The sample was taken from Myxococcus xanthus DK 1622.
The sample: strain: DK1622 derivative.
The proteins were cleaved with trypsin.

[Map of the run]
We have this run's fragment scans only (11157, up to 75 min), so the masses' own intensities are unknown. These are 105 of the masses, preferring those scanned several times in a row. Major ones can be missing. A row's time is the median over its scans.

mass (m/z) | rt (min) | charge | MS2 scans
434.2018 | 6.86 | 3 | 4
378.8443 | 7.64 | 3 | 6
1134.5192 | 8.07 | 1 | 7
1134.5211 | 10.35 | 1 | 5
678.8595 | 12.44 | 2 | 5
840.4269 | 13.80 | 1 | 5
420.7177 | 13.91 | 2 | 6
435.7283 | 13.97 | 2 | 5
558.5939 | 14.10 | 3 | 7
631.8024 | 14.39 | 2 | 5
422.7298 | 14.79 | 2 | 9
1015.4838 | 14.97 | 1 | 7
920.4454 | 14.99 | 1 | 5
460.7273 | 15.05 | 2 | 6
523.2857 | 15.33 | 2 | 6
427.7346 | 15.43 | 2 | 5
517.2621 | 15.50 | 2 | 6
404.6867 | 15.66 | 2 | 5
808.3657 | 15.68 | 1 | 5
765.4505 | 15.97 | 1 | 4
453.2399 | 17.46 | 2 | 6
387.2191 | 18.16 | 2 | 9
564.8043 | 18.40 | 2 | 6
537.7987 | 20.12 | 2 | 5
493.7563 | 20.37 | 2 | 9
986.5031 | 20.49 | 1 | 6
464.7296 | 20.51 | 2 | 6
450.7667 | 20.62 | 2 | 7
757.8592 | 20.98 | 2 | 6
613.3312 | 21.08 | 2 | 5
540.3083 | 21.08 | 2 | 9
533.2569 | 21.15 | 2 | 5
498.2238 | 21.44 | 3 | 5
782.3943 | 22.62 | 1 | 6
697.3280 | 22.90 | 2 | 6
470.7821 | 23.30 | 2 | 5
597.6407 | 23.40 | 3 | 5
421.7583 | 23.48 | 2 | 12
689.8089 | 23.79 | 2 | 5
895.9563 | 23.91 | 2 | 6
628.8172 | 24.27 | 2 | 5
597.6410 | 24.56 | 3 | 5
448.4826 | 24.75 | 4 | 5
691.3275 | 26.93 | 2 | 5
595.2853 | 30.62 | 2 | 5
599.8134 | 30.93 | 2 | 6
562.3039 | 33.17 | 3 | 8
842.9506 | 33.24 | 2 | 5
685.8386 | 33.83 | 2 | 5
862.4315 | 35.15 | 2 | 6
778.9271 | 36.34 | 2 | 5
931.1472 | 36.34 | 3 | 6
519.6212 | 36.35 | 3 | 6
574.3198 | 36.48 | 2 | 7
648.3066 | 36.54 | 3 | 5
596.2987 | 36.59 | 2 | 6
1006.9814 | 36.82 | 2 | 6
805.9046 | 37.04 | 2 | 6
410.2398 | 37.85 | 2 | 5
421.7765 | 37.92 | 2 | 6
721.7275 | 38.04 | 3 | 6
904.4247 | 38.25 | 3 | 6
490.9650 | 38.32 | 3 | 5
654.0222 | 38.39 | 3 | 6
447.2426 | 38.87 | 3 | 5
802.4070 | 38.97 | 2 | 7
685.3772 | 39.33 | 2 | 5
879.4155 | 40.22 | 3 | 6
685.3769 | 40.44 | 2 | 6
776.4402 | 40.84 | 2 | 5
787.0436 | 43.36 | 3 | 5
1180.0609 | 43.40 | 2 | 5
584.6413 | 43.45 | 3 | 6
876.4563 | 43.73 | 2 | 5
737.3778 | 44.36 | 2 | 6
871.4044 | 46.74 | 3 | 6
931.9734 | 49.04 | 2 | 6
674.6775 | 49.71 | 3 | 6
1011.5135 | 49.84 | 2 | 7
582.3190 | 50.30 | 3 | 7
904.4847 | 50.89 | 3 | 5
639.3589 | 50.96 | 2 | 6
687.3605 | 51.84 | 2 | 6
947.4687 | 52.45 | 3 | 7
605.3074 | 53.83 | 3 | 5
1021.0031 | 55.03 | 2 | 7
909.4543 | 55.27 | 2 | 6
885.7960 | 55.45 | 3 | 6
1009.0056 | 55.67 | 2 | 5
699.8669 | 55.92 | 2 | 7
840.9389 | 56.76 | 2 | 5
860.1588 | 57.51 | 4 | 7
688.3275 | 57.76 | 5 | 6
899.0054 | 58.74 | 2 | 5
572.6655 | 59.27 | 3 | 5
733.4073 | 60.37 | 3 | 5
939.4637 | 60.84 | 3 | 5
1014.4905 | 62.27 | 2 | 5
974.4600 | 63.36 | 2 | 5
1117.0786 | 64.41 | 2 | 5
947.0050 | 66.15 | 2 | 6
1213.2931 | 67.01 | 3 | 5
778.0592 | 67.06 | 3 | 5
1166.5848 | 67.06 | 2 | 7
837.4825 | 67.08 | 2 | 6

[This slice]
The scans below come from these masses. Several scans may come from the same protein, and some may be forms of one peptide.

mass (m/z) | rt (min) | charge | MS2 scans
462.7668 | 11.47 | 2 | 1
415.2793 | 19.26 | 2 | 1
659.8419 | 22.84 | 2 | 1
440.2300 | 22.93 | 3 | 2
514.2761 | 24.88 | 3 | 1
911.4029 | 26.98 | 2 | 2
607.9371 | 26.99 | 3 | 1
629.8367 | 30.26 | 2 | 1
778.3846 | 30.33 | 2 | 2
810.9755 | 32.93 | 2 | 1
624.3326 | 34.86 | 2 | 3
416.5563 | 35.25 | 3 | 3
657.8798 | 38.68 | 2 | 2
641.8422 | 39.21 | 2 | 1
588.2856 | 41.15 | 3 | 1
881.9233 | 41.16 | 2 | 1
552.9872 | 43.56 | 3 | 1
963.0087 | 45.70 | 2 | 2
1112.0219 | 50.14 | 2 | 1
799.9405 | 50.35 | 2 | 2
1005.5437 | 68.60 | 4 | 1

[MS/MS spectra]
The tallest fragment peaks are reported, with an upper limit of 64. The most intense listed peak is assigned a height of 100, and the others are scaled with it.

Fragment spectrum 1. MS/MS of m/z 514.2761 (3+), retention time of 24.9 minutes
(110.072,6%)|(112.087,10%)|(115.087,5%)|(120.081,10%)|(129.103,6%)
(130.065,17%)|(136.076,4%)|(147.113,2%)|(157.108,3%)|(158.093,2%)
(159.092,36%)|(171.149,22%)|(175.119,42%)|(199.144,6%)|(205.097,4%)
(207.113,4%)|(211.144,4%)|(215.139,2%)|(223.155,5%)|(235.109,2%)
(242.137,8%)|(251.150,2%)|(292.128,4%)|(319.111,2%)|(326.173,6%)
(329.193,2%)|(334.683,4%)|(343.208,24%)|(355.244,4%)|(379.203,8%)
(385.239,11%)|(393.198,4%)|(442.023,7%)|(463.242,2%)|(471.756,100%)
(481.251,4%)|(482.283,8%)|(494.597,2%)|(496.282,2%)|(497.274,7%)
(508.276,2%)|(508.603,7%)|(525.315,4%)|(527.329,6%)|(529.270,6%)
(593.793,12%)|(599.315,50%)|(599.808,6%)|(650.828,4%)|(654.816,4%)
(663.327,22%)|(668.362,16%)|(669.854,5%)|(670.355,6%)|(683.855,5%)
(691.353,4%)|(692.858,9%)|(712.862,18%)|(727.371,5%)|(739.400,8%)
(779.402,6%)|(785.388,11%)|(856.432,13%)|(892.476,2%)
Ion assignments:
ion	m/z
y1	175.119
y3	343.208
y7(2+)	471.756
y8(2+)	529.270
y9(2+)	593.793
y11(3+)	481.251
b2	199.144
b3	355.244
b5	599.315
b6	785.388
b6(2+)	393.198
b7	856.432
b9(2+)	599.808
b11(2+)	683.855
y1-H2O	157.108
y1-NH3	158.093
y4-NH3	482.283
y5-NH3	668.362
y5-NH3(2+)	334.683
y6-NH3	739.400
y7-NH3(2+)	463.242
y10-NH3(2+)	663.327
y11-NH3(2+)	712.862
a2	171.149
prec-H2O(3+)	508.276
prec-NH3(3+)	508.603
imm. R-NH3	112.087
imm. W	159.092
ID: VVREDWAWRPAR
How sure: 99%
Next best: none
From: Lipoprotein (MXAN_2903, Q1D8A9)

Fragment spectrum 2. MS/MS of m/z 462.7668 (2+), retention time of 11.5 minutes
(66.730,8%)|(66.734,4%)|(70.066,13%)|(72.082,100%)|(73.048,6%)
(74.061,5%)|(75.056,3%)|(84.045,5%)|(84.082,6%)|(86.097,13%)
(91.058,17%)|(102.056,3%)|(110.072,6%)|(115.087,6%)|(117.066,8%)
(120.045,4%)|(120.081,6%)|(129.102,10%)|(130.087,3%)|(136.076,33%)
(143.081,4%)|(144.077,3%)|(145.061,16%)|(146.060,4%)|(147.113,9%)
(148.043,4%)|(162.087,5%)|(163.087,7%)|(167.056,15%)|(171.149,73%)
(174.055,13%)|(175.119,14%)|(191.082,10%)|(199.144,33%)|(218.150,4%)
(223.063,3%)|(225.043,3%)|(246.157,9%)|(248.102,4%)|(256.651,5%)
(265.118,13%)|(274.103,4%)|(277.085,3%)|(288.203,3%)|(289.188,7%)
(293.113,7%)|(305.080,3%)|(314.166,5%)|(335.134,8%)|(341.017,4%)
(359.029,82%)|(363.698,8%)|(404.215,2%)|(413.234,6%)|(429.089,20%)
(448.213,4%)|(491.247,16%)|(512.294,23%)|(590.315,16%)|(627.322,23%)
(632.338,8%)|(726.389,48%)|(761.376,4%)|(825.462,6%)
Ion assignments:
ion	m/z
y1	175.119
y2	288.203
y4	512.294
y4(2+)	256.651
y5	627.322
y5(2+)	314.166
y6	726.389
y6(2+)	363.698
y7	825.462
b2	199.144
b4	413.234
a2	171.149
imm. V	72.082
imm. L/I	86.097
imm. H	110.072
ID: VVVDSHLR
How sure: 99%
Next best: none
From: Riboflavin biosynthesis protein RibD (ribD, Q1D347)

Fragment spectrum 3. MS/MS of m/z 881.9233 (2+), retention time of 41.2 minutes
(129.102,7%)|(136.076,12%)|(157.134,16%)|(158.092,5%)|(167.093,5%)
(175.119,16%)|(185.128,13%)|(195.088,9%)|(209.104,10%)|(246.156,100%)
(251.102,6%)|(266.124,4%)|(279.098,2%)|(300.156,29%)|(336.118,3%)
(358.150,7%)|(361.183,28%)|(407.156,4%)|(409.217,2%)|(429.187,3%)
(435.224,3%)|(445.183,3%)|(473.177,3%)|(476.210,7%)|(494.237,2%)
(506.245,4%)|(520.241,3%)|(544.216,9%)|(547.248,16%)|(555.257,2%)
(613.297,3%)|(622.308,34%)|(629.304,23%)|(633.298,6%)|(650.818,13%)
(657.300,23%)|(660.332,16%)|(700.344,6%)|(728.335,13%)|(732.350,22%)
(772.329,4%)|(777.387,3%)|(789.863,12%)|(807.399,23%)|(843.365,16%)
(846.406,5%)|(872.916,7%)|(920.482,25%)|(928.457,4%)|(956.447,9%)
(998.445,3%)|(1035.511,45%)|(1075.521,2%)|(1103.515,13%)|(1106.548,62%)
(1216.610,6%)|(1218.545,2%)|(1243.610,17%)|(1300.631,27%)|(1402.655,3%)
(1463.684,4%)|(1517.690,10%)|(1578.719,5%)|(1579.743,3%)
Ion assignments:
ion	m/z
y1	175.119
y2	246.156
y3	361.183
y4	476.210
y5	547.248
y6	660.332
y7	807.399
y8	920.482
y9	1035.511
y10	1106.548
y11	1243.610
y11(2+)	622.308
y12	1300.631
y12(2+)	650.818
y13	1463.684
y13(2+)	732.350
y14	1578.719
y14(2+)	789.863
y15(2+)	846.406
b2	185.128
b3	300.156
b5	520.241
b6	657.300
b7	728.335
b8	843.365
b9	956.447
b10	1103.515
b11	1216.610
b13	1402.655
b14	1517.690
y1-NH3	158.092
y11-H2O(2+)	613.297
a2	157.134
a6	629.304
a7	700.344
a9	928.457
a10	1075.521
prec-H2O(2+)	872.916
int(GH-CO)	167.093
int(GH)	195.088
int(HA)	209.104
int(DY-CO)	251.102
int(GHA)	266.124
int(DY)	279.098
int(DYG)	336.118
int(YGH)	358.150
int(YGHA)	429.187
int(DYGH)	473.177
imm. Y	136.076
ID: ALDYGHADLFLADDAR
How sure: 99%
Next best: none
From: Lipoprotein (MXAN_2903, Q1D8A9)

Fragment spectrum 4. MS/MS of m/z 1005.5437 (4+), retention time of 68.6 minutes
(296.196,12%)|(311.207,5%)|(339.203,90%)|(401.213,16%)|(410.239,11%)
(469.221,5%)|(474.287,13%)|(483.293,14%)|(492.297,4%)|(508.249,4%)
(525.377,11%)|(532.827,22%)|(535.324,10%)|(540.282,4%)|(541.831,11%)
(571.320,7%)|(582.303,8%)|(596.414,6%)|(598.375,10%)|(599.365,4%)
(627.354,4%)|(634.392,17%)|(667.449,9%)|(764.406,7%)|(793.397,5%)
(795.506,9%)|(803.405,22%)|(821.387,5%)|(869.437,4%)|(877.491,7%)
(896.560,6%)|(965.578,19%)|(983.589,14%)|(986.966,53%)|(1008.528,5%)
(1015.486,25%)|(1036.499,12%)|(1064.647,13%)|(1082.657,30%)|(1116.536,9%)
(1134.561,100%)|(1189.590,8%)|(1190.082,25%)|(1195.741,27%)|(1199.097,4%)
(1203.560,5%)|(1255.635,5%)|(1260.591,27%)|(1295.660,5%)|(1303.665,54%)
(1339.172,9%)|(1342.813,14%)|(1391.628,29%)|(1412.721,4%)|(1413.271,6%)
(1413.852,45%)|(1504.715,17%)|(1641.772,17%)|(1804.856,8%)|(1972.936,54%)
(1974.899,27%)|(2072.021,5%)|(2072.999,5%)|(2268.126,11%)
Ion assignments:
ion	m/z
y3	401.213
y5	571.320
y7	803.405
y9	1015.486
y9(2+)	508.249
y10	1116.536
y11	1203.560
y12	1260.591
y13	1391.628
y14	1504.715
y15	1641.772
y15(2+)	821.387
y16	1804.856
y18	1972.936
y18(2+)	986.966
y19	2072.021
y19(2+)	1036.499
y21	2268.126
y21(2+)	1134.561
y24(2+)	1303.665
y24(3+)	869.437
y25(2+)	1339.172
y26(2+)	1412.721
b5	525.377
b6	596.414
b7	667.449
b9	795.506
b10	896.560
b11	983.589
b11(2+)	492.297
b12	1082.657
b12(2+)	541.831
b13	1195.741
b13(2+)	598.375
b14	1342.813
b15	1413.852
y22-H2O(2+)	1189.590
y22-NH3(2+)	1190.082
b3-NH3	296.196
b11-H2O	965.578
b11-H2O(2+)	483.293
b12-H2O	1064.647
b12-H2O(2+)	532.827
int(PLQ)	339.203
int(APLQ)	410.239
int(PAYH)	469.221
int(PLQPV)	535.324
int(PAYHL)	582.303
int(PVVPAY)	627.354
int(PLQPVV)	634.392
ID: KLALVAAGATSVLFAPLQPVVPAYHLMGSTPDTMGLPER
How sure: 99%
Next best: none
From: Lipoprotein (MXAN_2903, Q1D8A9)

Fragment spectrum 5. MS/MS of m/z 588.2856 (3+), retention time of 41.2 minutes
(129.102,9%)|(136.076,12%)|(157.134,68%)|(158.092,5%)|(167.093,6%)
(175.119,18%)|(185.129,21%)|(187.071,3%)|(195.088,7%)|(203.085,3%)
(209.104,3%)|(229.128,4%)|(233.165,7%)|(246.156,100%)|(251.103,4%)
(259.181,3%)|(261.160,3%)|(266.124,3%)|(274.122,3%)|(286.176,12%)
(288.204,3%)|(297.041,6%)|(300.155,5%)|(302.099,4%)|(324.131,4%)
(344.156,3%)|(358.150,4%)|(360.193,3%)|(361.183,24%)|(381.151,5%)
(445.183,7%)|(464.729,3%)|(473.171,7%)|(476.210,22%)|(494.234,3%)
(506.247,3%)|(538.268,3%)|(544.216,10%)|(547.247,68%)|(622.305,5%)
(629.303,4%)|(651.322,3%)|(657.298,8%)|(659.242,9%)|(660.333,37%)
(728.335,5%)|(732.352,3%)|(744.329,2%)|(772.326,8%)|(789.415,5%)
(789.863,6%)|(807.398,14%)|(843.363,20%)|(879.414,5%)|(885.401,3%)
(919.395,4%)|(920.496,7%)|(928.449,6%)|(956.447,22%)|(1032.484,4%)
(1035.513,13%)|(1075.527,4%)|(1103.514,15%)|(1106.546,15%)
The same neutral mass as scan 3, in a different charge state and at about the same time. The peaks in common include scan 3's y5, y6, y7, y9, y10, y11(2+), y13(2+) and y14(2+).
Ion assignments:
ion	m/z
y1	175.119
y2	246.156
y3	361.183
y4	476.210
y5	547.247
y6	660.333
y7	807.398
y9	1035.513
y10	1106.546
y11(2+)	622.305
y13(2+)	732.352
y14(2+)	789.863
b2	185.129
b3	300.155
b6	657.298
b7	728.335
b8	843.363
b9	956.447
b10	1103.514
y1-NH3	158.092
y2-NH3	229.128
y3-NH3	344.156
a2	157.134
a6	629.303
a9	928.449
a10	1075.527
int(GH-CO)	167.093
int(AD)	187.071
int(GH)	195.088
int(HA)	209.104
int(LF-CO)	233.165
int(LF)	261.160
int(GHA)	266.124
int(ADD)	302.099
int(HAD)	324.131
int(YGH)	358.150
int(GHAD)	381.151
imm. Y	136.076
ID: ALDYGHADLFLADDAR
How sure: 99%
Next best: none
From: Lipoprotein (MXAN_2903, Q1D8A9)

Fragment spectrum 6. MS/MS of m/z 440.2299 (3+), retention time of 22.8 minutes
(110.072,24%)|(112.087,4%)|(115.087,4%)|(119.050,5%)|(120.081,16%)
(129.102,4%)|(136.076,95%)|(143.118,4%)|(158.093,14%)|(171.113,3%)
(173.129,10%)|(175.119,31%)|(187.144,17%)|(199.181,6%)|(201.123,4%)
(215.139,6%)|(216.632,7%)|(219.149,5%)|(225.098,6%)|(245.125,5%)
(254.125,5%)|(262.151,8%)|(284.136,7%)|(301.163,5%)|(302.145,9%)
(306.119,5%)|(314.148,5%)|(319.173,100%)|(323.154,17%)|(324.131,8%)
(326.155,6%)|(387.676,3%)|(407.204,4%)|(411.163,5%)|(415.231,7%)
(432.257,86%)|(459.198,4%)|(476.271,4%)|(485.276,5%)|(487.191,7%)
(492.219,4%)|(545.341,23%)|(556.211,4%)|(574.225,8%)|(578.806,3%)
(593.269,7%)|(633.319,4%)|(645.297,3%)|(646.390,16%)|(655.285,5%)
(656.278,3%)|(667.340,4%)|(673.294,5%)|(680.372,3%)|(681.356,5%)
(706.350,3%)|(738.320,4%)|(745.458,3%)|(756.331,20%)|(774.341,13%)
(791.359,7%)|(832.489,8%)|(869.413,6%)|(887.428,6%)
Ion assignments:
ion	m/z
y1	175.119
y2	262.151
y3	319.173
y4	432.257
y4(2+)	216.632
y5	545.341
y6	646.390
y7	745.458
y8	832.489
y9(2+)	485.276
b4	487.191
b5	574.225
b6	673.294
b7	774.341
b7(2+)	387.676
b8	887.428
y1-NH3	158.093
y2-NH3	245.125
y3-H2O	301.163
y3-NH3	302.145
y4-NH3	415.231
y9-H2O(2+)	476.271
b5-H2O	556.211
b6-H2O	655.285
b7-H2O	756.331
b8-H2O	869.413
a4	459.198
a6	645.297
int(LG-CO)	143.118
int(LG)	171.113
int(VT-CO)	173.129
int(TL-CO)	187.144
int(VT)	201.123
int(TL)	215.139
int(HS)	225.098
int(GEH-H2O)	306.119
int(GEH)	324.131
int(GEHS)	411.163
imm. H	110.072
imm. R-NH3	112.087
imm. Y	136.076
ID: YGEHSVTLLGSR
How sure: 99%
Next best: none
From: Lipoprotein (MXAN_2903, Q1D8A9)

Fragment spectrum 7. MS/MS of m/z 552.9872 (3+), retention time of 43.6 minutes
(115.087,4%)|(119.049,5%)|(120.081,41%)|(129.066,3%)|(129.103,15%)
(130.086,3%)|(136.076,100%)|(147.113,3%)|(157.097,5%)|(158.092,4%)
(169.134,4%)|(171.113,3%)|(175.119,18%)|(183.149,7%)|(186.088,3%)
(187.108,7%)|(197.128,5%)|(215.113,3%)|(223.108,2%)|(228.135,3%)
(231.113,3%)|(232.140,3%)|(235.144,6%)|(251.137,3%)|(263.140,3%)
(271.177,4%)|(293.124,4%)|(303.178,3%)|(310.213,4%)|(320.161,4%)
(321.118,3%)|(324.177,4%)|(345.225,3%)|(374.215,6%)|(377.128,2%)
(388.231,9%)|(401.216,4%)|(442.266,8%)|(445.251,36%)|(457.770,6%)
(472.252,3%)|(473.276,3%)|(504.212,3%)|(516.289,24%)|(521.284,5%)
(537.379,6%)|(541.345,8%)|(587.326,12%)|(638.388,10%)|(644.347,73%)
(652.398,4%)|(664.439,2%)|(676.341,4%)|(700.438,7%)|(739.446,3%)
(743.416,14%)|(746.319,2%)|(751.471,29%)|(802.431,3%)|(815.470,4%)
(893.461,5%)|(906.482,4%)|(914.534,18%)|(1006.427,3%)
Ion assignments:
ion	m/z
y1	175.119
y2	232.140
y4	388.231
y5	445.251
y6	516.289
y7	587.326
y8	644.347
y9	743.416
y10	906.482
b4	442.266
b6	638.388
b7	751.471
b8	914.534
b8(2+)	457.770
y1-NH3	158.092
y2-NH3	215.113
a2	187.108
int(GA)	129.066
int(VG-CO)	129.103
int(VG)	157.097
int(VP-CO)	169.134
int(AGG)	186.088
int(VP)	197.128
int(VGA)	228.135
int(YV-CO)	235.144
int(YV)	263.140
int(PVL)	310.213
int(YVG)	320.161
int(PVLY)	473.276
imm. Y	136.076
ID: DVKVPVLYVGAAGGVGR
How sure: 99%
Next best: none
From: Lipoprotein (MXAN_2903, Q1D8A9)

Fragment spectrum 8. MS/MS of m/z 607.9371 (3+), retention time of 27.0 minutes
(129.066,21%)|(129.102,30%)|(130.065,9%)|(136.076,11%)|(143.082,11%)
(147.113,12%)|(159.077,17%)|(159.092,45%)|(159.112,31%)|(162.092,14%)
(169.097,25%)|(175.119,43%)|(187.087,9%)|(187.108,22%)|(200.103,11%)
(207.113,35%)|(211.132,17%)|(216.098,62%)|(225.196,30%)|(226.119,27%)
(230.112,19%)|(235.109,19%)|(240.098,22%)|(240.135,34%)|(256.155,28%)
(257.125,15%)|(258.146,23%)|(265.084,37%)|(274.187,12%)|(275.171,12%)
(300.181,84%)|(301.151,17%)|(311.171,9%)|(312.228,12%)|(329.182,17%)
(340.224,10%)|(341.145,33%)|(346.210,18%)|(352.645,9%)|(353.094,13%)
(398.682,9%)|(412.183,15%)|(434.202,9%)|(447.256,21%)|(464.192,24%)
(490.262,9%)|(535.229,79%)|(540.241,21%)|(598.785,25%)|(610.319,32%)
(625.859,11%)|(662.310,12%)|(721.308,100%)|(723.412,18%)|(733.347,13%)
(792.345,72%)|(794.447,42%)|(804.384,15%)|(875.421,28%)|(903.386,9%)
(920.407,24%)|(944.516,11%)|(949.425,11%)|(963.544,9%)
Ion assignments:
ion	m/z
y1	175.119
y3	464.192
y4	535.229
y5	721.308
y6	792.345
y7	920.407
b2	235.109
y5-NH3(2+)	352.645
y7-NH3	903.386
a2	207.113
int(PQD)	341.145
int(PQDA)	412.183
int(PQDAQ)	540.241
imm. W	159.092
ID: FSPQDAQQQAWAC[Carbamidomethyl]ER
How sure: 99%
Next best: none
From: Lipoprotein (MXAN_2903, Q1D8A9)

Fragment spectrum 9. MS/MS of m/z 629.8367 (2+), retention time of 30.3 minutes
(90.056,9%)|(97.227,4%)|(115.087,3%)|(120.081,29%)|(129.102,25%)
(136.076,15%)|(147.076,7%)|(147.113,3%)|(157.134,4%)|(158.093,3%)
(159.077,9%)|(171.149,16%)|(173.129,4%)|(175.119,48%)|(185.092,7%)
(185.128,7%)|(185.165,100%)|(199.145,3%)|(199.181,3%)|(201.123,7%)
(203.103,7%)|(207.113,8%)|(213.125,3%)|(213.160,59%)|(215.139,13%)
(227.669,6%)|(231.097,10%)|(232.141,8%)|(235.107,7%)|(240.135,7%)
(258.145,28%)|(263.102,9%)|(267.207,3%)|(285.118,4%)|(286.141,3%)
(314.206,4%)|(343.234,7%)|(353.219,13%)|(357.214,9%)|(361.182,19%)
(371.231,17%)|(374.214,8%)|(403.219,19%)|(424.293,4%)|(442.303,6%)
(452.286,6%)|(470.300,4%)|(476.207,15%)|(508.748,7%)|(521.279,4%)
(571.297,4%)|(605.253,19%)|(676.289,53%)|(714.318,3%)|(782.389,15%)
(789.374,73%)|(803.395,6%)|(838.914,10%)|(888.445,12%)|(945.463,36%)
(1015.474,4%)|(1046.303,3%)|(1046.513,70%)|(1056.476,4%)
Ion assignments:
ion	m/z
y1	175.119
y3	361.182
y4	476.207
y5	605.253
y6	676.289
y7	789.374
y8	888.445
y9	945.463
y10	1046.513
b2	213.160
b3	314.206
b4	371.231
b5	470.300
y1-NH3	158.093
y11-H2O(2+)	571.297
b4-H2O	353.219
b5-H2O	452.286
a2	185.165
a4	343.234
a5	442.303
int(LA-CO)	157.134
int(TG)	159.077
int(LA)	185.128
int(LT)	215.139
int(TGV-H2O)	240.135
int(TGV)	258.145
ID: VLTGVLAEDADR
How sure: 99%
Next best: none
From: Riboflavin biosynthesis protein RibD (ribD, Q1D347)

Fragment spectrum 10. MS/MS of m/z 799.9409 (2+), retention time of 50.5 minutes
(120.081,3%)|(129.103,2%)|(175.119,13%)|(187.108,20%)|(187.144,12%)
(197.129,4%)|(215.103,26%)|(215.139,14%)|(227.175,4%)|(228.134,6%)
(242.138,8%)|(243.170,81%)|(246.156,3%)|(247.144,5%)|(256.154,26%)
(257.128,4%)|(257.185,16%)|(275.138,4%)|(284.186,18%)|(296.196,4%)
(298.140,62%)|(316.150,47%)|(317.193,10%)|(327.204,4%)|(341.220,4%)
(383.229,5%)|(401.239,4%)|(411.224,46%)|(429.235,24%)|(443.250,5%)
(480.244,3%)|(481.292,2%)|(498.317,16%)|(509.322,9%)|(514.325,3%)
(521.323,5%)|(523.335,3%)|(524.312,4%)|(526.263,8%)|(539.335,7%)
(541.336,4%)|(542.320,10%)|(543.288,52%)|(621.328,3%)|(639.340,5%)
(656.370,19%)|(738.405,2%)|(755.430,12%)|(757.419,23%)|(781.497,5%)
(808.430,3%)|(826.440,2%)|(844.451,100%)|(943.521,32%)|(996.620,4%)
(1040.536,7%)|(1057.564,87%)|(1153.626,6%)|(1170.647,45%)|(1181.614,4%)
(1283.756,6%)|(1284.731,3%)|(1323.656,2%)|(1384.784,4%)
Ion assignments:
ion	m/z
y1	175.119
y2	246.156
y3	317.193
y5	543.288
y7	757.419
y8	844.451
y10	1057.564
y11	1170.647
y13	1384.784
b2	215.103
b3	316.150
b4	429.235
b5	542.320
b7	755.430
y5-NH3	526.263
y8-H2O	826.440
y10-NH3	1040.536
b3-H2O	298.140
b4-H2O	411.224
b5-H2O	524.312
b6-NH3	639.340
b7-NH3	738.405
a2	187.108
a4	401.239
a5	514.325
int(TL-CO)	187.144
int(TL-H2O)	197.129
int(TL)	215.139
int(LL)	227.175
int(LN)	228.134
int(LNV)	327.204
int(LLN)	341.220
ID: DVTLLNVSTLPEAAR
How sure: 99%
Next best: none
From: Lipoprotein (MXAN_2903, Q1D8A9)

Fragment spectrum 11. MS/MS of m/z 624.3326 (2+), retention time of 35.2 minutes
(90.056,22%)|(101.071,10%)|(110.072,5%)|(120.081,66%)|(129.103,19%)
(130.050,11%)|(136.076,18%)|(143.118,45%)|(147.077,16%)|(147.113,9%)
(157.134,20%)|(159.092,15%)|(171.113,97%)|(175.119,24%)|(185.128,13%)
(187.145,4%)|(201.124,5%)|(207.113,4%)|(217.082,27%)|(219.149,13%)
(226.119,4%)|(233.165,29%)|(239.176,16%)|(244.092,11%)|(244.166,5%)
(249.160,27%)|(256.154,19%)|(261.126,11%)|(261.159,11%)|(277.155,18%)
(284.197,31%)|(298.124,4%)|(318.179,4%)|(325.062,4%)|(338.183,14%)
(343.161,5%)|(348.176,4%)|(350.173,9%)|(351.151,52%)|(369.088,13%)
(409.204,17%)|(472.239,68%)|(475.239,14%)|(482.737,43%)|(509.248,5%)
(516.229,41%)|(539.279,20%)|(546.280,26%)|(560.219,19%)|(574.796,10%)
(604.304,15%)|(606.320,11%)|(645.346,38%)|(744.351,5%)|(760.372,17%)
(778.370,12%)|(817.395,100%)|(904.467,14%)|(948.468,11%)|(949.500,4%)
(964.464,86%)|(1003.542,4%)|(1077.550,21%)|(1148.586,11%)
Ion assignments:
ion	m/z
y1	175.119
y2	338.183
y3	475.239
y4	546.280
y5	645.346
y6	760.372
y7	817.395
y7(2+)	409.204
y8	964.464
y8(2+)	482.737
y9	1077.550
y9(2+)	539.279
y10	1148.586
y10(2+)	574.796
b2	171.113
b3	284.197
a2	143.118
int(AL-CO)	157.134
int(AL)	185.128
int(LF-CO)	233.165
int(LF)	261.159
int(LFG)	318.179
int(GDVA)	343.161
imm. H	110.072
imm. F	120.081
imm. Y	136.076
ID: VALFGDVAHYR
How sure: 99%
Next best: none
From: Lipoprotein (MXAN_2903, Q1D8A9)

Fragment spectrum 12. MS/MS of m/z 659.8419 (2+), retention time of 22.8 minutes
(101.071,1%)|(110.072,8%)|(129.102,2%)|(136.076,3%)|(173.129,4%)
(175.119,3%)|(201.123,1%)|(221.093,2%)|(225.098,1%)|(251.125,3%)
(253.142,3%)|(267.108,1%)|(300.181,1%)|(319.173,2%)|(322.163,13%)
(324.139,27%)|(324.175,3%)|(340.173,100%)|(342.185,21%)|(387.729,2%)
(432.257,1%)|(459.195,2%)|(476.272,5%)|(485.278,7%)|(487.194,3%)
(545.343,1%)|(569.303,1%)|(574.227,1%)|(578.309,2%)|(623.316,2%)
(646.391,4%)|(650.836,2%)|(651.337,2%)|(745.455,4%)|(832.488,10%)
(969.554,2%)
The same neutral mass as scan 6, in a different charge state and at about the same time. The peaks in common include scan 6's y1, y3, y4, y5, y6, y7, y8 and y9(2+).
Ion assignments:
ion	m/z
y1	175.119
y3	319.173
y4	432.257
y5	545.343
y6	646.391
y7	745.455
y8	832.488
y9	969.554
y9(2+)	485.278
y11(2+)	578.309
b2	221.093
b4	487.194
b5	574.227
y9-H2O(2+)	476.272
y11-H2O(2+)	569.303
prec-H2O(2+)	650.836
prec-NH3(2+)	651.337
imm. H	110.072
imm. Y	136.076
ID: YGEHSVTLLGSR
How sure: 99%
Next best: none
From: Lipoprotein (MXAN_2903, Q1D8A9)

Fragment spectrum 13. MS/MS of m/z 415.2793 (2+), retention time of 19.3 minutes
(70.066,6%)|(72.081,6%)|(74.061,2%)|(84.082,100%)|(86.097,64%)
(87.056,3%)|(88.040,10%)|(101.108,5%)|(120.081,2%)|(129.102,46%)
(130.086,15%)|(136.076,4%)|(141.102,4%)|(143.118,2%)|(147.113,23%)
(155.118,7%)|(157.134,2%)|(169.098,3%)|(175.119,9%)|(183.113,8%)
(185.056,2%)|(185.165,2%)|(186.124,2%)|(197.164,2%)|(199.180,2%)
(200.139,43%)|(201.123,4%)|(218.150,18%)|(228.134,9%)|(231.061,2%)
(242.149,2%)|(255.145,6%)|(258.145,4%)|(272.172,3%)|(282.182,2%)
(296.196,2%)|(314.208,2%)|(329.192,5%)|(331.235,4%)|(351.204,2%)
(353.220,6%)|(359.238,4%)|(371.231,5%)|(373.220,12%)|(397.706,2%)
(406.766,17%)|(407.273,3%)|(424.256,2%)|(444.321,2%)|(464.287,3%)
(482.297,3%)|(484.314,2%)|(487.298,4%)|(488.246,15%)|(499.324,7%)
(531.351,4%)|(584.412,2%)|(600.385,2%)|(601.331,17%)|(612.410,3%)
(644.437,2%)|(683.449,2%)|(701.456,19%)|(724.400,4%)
Ion assignments:
ion	m/z
y1	147.113
y2	218.150
y3	331.235
y4	444.321
y5	531.351
y6	644.437
y7	701.456
b2	186.124
b5	499.324
b6	612.410
b7	683.449
y1-H2O	129.102
y1-NH3	130.086
y2-H2O	200.139
y2-NH3	201.123
y3-NH3	314.208
b2-NH3	169.098
b3-NH3	282.182
b5-NH3	482.297
a1	101.108
a6	584.412
prec-NH3(2+)	406.766
int(GLS)	258.145
int(GLSL)	371.231
imm. K-NH3	84.082
imm. L/I	86.097
ID: KGLSLIAK
How sure: 99%
Next best: none
From: Acyltransferase domain protein (MXAN_6017, Q1CZM1)

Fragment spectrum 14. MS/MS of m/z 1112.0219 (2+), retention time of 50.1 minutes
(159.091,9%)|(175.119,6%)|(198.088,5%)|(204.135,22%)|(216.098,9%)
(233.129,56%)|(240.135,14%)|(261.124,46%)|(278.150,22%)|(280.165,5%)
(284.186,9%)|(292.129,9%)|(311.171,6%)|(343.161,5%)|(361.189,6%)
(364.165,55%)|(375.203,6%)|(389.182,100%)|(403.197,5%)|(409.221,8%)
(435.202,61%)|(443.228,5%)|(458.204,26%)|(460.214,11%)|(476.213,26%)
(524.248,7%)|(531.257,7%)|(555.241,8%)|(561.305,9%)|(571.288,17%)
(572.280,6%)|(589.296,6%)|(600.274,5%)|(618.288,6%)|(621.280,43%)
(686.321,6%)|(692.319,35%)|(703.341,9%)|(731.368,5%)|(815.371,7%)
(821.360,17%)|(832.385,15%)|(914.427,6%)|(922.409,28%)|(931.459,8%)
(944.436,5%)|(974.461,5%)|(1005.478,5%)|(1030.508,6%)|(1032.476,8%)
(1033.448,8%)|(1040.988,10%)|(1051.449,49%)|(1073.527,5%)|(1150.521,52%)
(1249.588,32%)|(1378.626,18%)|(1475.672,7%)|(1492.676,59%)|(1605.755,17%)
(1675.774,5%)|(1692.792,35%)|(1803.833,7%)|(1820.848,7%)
Ion assignments:
ion	m/z
y2	204.135
y3	364.165
y4	435.202
y5	621.280
y6	692.319
y7	821.360
y8	922.409
y9	1051.449
y10	1150.521
y11	1249.588
y12	1378.626
y13	1492.676
y14	1605.755
y15	1692.792
y16	1820.848
y18(2+)	1040.988
b3	240.135
b4	403.197
b5	531.257
b6	618.288
b7	731.368
b9	974.461
b10	1073.527
y9-H2O	1033.448
y15-NH3	1675.774
y16-NH3	1803.833
y18-NH3(2+)	1032.476
b6-H2O	600.274
a4	375.203
int(QS-H2O)	198.088
int(QS)	216.098
int(PY-CO)	233.129
int(PY)	261.124
int(YQ)	292.129
int(NEV)	343.161
int(PYQ)	389.182
int(QSIN)	443.228
int(EAWA)	458.204
int(PYQS)	476.213
int(PYQSI)	589.296
int(PYQSIN)	703.341
imm. W	159.091
ID: AAPYQSINEVVETEAWAC[Carbamidomethyl]GK
How sure: 99%
Next best: none
From: Lipoprotein (MXAN_2903, Q1D8A9)

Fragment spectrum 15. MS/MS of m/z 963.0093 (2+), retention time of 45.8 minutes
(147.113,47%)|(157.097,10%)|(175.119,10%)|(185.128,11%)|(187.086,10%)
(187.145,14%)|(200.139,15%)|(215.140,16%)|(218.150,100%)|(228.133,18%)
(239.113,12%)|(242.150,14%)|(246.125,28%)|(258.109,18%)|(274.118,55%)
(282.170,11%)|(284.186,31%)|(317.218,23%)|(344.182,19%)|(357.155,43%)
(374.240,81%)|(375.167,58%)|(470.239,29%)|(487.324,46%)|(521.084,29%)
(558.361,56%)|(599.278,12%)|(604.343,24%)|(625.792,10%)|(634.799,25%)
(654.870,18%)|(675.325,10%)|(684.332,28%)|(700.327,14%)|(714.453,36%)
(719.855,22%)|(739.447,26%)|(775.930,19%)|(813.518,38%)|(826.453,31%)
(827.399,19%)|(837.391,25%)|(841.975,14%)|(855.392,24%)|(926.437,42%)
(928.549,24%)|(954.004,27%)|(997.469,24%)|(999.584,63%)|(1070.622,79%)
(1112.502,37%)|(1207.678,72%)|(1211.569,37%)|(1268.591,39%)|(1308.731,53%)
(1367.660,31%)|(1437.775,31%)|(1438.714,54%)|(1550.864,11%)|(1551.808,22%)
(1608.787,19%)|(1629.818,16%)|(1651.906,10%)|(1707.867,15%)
Ion assignments:
ion	m/z
y1	147.113
y2	218.150
y3	317.218
y4	374.240
y5	487.324
y6	558.361
y8	714.453
y9	813.518
y10	928.549
y11	999.584
y12	1070.622
y13	1207.678
y13(2+)	604.343
y14	1308.731
y14(2+)	654.870
y15	1437.775
y16	1550.864
y16(2+)	775.930
y17	1651.906
y17(2+)	826.453
b2	274.118
b3	375.167
b7	855.392
b8	926.437
b9	997.469
b10	1112.502
b11	1211.569
b12	1268.591
b12(2+)	634.799
b13	1367.660
b13(2+)	684.332
b14(2+)	719.855
b16	1608.787
b17	1707.867
y2-H2O	200.139
b3-H2O	357.155
b4-H2O	470.239
b5-H2O	599.278
b6-H2O	700.327
b7-H2O	837.391
b12-H2O(2+)	625.792
b13-H2O(2+)	675.325
a2	246.125
a7	827.399
prec-H2O(2+)	954.004
int(VG)	157.097
int(AL)	185.128
int(TL-CO)	187.145
int(TL)	215.140
int(GVA)	228.133
int(TH)	239.113
int(ALG)	242.150
int(AAD)	258.109
int(TLE)	344.182
ID: SWTLETHAADVGVALGVAK
How sure: 99%
Next best: none
From: Lipoprotein (MXAN_2903, Q1D8A9)

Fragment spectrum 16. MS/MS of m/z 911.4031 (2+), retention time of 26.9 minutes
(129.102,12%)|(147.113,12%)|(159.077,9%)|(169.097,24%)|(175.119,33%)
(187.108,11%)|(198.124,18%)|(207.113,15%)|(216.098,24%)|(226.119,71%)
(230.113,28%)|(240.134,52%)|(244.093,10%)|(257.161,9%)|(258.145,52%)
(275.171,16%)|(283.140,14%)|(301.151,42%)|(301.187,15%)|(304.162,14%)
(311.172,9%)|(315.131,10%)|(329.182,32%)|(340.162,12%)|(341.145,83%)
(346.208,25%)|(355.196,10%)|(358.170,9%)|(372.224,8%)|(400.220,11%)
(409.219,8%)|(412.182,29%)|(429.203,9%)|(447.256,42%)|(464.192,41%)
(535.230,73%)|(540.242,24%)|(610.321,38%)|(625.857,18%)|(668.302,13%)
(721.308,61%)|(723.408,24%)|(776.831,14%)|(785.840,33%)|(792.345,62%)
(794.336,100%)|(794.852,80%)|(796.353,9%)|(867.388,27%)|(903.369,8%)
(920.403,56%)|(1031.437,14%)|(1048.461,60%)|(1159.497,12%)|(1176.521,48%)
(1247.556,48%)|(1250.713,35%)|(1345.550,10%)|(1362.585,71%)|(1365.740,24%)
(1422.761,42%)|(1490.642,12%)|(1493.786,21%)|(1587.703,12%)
Same neutral mass as scan 8, at another charge and at about the same time. Recurring here: scan 8's y1, y3, y4, y5, y6 and y7.
Ion assignments:
ion	m/z
y1	175.119
y2	304.162
y3	464.192
y4	535.230
y5	721.308
y6	792.345
y7	920.403
y8	1048.461
y9	1176.521
y10	1247.556
y11	1362.585
y12	1490.642
y13	1587.703
y7-NH3	903.369
y8-NH3	1031.437
y9-NH3	1159.497
y11-NH3	1345.550
y13-NH3(2+)	785.840
a2	207.113
int(PQ-CO)	198.124
int(QD-CO)	216.098
int(PQ)	226.119
int(QD)	244.093
int(QDA)	315.131
int(PQD)	341.145
int(PQDA)	412.182
int(PQDAQ)	540.242
int(PQDAQQ)	668.302
ID: FSPQDAQQQAWAC[Carbamidomethyl]ER
How sure: 99%
Next best: none
From: Lipoprotein (MXAN_2903, Q1D8A9)

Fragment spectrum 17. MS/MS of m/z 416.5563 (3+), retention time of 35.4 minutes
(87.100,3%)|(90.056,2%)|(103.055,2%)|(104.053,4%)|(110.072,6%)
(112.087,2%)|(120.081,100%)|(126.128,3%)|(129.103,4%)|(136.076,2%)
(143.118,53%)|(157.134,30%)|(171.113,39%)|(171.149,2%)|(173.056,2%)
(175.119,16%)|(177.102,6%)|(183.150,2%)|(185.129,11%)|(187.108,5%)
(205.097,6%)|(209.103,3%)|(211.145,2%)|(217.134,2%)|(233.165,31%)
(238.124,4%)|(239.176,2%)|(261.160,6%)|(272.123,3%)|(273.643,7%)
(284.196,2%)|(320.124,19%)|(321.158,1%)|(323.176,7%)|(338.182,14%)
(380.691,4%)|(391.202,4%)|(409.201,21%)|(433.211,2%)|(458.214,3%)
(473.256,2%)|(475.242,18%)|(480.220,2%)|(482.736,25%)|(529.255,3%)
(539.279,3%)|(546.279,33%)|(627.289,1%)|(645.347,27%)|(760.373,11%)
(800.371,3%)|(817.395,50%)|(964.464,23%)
The same neutral mass as scan 11, in a different charge state and at about the same time. Recurring here: that scan's y4, y5, y6, y7, y7(2+), y8, y8(2+) and y9(2+).
Ion assignments:
ion	m/z
y1	175.119
y2	338.182
y3	475.242
y3(2+)	238.124
y4	546.279
y4(2+)	273.643
y5	645.347
y5(2+)	323.176
y6	760.373
y6(2+)	380.691
y7	817.395
y7(2+)	409.201
y8	964.464
y8(2+)	482.736
y9(2+)	539.279
b2	171.113
b3	284.196
y2-NH3	321.158
y3-NH3	458.214
y4-NH3	529.255
y7-NH3	800.371
a2	143.118
int(AL-CO)	157.134
int(GD)	173.056
int(FG-CO)	177.102
int(AL)	185.129
int(FG)	205.097
int(AH)	209.103
int(LF-CO)	233.165
int(LF)	261.160
int(GDV)	272.123
int(FGD)	320.124
int(LFGD)	433.211
imm. H	110.072
imm. R-NH3	112.087
imm. F	120.081
imm. Y	136.076
ID: VALFGDVAHYR
How sure: 99%
Next best: none
From: Lipoprotein (MXAN_2903, Q1D8A9)

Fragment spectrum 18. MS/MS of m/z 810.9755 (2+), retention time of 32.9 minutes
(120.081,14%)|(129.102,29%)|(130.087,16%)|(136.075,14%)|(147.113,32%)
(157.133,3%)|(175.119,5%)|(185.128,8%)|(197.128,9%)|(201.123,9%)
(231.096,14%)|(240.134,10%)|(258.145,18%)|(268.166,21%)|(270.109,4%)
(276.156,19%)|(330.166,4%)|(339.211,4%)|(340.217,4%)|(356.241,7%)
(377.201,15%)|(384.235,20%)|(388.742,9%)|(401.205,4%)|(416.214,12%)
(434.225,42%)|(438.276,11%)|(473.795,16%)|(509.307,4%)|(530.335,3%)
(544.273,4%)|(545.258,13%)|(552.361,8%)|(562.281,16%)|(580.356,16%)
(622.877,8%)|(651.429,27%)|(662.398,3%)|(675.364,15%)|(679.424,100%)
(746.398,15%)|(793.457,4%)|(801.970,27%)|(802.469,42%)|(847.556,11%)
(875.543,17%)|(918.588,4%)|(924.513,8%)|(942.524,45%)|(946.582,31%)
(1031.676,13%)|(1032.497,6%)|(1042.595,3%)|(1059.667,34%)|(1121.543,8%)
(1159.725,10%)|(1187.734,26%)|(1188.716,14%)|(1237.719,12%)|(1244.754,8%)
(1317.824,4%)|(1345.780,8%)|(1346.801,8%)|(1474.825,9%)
Ion assignments:
ion	m/z
y1	147.113
y2	276.156
y3	377.201
y4	434.225
y5	562.281
y6	675.364
y7	746.398
y9	942.524
y12	1237.719
b4	384.235
b6	580.356
b7	679.424
b8(2+)	388.742
b9	875.543
b9(2+)	438.276
b10	946.582
b10(2+)	473.795
b11	1059.667
b11(2+)	530.335
b12	1187.734
b13	1244.754
b13(2+)	622.877
b14	1345.780
b15	1474.825
y1-H2O	129.102
y1-NH3	130.087
y2-H2O	258.145
y4-H2O	416.214
y5-H2O	544.273
y5-NH3	545.258
y9-H2O	924.513
b7-NH3	662.398
a4	356.241
a6	552.361
a7	651.429
a9	847.556
a10	918.588
a11	1031.676
a12	1159.725
prec-H2O(2+)	801.970
prec-NH3(2+)	802.469
int(AL-CO)	157.133
int(AL)	185.128
int(VP)	197.128
int(TE)	231.096
int(PVA)	268.166
int(PVALQ)	509.307
ID: RAGVPVVPVALQGTEK
How sure: 99%
Next best: none
From: Acyltransferase domain protein (MXAN_6017, Q1CZM1)

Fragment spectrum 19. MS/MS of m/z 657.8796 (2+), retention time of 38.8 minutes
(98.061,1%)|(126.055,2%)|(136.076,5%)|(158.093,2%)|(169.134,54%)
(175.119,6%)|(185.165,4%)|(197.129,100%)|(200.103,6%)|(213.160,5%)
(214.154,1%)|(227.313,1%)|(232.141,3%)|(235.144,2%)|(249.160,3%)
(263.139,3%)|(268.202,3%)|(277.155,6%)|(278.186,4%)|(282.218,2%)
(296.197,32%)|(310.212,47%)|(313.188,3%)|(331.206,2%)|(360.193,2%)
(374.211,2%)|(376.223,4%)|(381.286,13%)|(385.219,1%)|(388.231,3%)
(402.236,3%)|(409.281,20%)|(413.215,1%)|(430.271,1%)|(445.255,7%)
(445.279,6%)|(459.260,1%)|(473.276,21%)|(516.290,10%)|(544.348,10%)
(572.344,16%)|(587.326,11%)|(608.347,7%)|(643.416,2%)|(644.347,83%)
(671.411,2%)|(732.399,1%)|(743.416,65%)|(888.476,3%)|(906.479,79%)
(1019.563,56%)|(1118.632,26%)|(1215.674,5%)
Compared with scan 7, this peptide measures about 342.20 Da lighter. Recurring here: that scan's y2, y4, y5, y6, y7, y8, y9 and y10. Shifted by that mass: that scan's b6 to 296.197 (b3 here), b7 to 409.281 (b4 here), b8 to 572.344 (b5 here).
Ion assignments:
ion	m/z
y1	175.119
y2	232.141
y3	331.206
y4	388.231
y5	445.255
y6	516.290
y7	587.326
y8	644.347
y9	743.416
y10	906.479
y11	1019.563
y12	1118.632
y13	1215.674
y13(2+)	608.347
b2	197.129
b3	296.197
b4	409.281
b5	572.344
b6	671.411
y1-NH3	158.093
b3-H2O	278.186
a2	169.134
a3	268.202
a4	381.286
a5	544.348
a6	643.416
int(VL-CO)	185.165
int(GAA)	200.103
int(VL)	213.160
int(YV-CO)	235.144
int(LY-CO)	249.160
int(YV)	263.139
int(LY)	277.155
int(PVL)	310.212
int(VLY)	376.223
int(PVLY)	473.276
imm. Y	136.076
ID: VPVLYVGAAGGVGR
How sure: 99%
Next best: none
From: Lipoprotein (MXAN_2903, Q1D8A9)

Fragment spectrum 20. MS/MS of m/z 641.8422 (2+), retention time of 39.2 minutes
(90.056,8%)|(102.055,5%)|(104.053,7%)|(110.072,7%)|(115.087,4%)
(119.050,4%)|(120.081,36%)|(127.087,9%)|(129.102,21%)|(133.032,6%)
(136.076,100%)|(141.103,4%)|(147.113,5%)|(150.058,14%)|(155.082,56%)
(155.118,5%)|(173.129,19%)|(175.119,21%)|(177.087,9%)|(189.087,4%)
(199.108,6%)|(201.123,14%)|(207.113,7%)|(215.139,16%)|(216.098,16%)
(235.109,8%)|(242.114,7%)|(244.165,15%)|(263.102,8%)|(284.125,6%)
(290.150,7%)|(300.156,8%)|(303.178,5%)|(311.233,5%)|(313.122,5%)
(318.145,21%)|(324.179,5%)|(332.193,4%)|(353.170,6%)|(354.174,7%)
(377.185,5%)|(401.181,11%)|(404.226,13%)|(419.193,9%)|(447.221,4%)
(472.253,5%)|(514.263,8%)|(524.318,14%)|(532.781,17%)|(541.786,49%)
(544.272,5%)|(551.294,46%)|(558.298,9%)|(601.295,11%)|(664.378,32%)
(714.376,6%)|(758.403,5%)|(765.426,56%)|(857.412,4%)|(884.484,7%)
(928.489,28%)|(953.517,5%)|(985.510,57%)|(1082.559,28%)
Ion assignments:
ion	m/z
y1	175.119
y2	303.178
y3	404.226
y4	551.294
y5	664.378
y6	765.426
y7	928.489
y8	985.510
y9	1082.559
y9(2+)	541.786
b2	201.123
y5-NH3(2+)	324.179
y9-H2O(2+)	532.781
b6-H2O	601.295
b7-H2O	714.376
a2	173.129
int(PG-CO)	127.087
int(PG)	155.082
int(TI)	215.139
int(SPG)	242.114
int(PGY)	318.145
int(FTQ)	377.185
int(PGYT)	419.193
imm. F	120.081
imm. Y	136.076
ID: LSPGYTIFTQR
How sure: 99%
Next best: none
From: Riboflavin biosynthesis protein RibD (ribD, Q1D347)

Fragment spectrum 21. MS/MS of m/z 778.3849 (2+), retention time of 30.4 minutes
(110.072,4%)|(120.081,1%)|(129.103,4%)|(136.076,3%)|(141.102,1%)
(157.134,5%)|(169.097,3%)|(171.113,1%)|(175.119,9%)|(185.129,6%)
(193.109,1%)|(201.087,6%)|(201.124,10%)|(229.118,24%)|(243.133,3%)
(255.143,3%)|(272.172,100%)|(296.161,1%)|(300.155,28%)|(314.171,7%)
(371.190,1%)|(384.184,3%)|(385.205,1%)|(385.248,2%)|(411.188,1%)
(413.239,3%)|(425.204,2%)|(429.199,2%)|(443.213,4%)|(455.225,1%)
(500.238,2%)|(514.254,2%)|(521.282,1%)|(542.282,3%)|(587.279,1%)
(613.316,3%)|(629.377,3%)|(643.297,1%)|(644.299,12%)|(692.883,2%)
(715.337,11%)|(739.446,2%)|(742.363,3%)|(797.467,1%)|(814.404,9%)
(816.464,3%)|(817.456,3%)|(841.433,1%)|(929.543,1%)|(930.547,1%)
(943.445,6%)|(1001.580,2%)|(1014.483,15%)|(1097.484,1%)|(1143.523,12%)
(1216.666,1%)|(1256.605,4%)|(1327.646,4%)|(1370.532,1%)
Ion assignments:
ion	m/z
y1	175.119
y2	272.172
y5	587.279
y6	644.299
y7	715.337
y8	814.404
y9	943.445
y10	1014.483
y11	1143.523
y12	1256.605
y13	1327.646
b2	229.118
b3	300.155
b4	413.239
b5	542.282
b6	613.316
b7	742.363
b8	841.433
y2-NH3	255.143
a2	201.124
int(AL-CO)	157.134
int(VA)	171.113
int(AL)	185.129
int(EA)	201.087
int(LE)	243.133
int(EAL-H2O)	296.161
int(EAL)	314.171
int(AEVA)	371.190
int(ALEA)	385.205
int(EAEV)	429.199
int(EALE)	443.213
ID: VEALEAEVAGAEDPR
How sure: 99%
Next best: none
From: Acyltransferase domain protein (MXAN_6017, Q1CZM1)

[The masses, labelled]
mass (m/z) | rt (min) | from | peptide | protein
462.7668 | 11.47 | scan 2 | VVVDSHLR | ribD
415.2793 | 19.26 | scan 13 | KGLSLIAK | Acyltransferase domain protein (Q1CZM1)
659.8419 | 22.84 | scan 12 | YGEHSVTLLGSR | Lipoprotein (Q1D8A9)
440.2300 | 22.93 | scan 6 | YGEHSVTLLGSR | Lipoprotein (Q1D8A9)
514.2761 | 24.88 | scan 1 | VVREDWAWRPAR | Lipoprotein (Q1D8A9)
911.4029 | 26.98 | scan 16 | FSPQDAQQQAWAC[Carbamidomethyl]ER | Lipoprotein (Q1D8A9)
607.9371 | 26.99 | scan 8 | FSPQDAQQQAWAC[Carbamidomethyl]ER | Lipoprotein (Q1D8A9)
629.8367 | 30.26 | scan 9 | VLTGVLAEDADR | ribD
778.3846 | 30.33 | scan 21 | VEALEAEVAGAEDPR | Acyltransferase domain protein (Q1CZM1)
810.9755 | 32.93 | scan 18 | RAGVPVVPVALQGTEK | Acyltransferase domain protein (Q1CZM1)
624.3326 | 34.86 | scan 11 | VALFGDVAHYR | Lipoprotein (Q1D8A9)
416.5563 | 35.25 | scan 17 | VALFGDVAHYR | Lipoprotein (Q1D8A9)
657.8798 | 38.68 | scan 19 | VPVLYVGAAGGVGR | Lipoprotein (Q1D8A9)
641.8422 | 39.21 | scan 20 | LSPGYTIFTQR | ribD
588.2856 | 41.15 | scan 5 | ALDYGHADLFLADDAR | Lipoprotein (Q1D8A9)
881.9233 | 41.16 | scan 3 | ALDYGHADLFLADDAR | Lipoprotein (Q1D8A9)
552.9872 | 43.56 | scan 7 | DVKVPVLYVGAAGGVGR | Lipoprotein (Q1D8A9)
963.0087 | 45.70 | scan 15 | SWTLETHAADVGVALGVAK | Lipoprotein (Q1D8A9)
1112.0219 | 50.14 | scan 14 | AAPYQSINEVVETEAWAC[Carbamidomethyl]GK | Lipoprotein (Q1D8A9)
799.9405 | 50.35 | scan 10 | DVTLLNVSTLPEAAR | Lipoprotein (Q1D8A9)
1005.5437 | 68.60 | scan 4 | KLALVAAGATSVLFAPLQPVVPAYHLMGSTPDTMGLPER | Lipoprotein (Q1D8A9)

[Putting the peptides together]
- Scans 1, 3, 4, 5, 6, 7, 8, 10, 11, 12, 14, 15, 16, 17 and 19: 11 peptides of Lipoprotein (MXAN_2903, Q1D8A9). These scans cover residues 137-147, 165-176, 243-261, 315-329, 389-427, 443-462 and 472-531 of its 545 residues.
- Scans 2, 9 and 20: 3 peptides of Riboflavin biosynthesis protein RibD (ribD, Q1D347). These scans cover residues 147-158 and 244-262 of its 387 residues.
- Scans 13, 18 and 21: 3 peptides of Acyltransferase domain protein (MXAN_6017, Q1CZM1). These scans cover residues 140-163 and 192-206 of its 250 residues.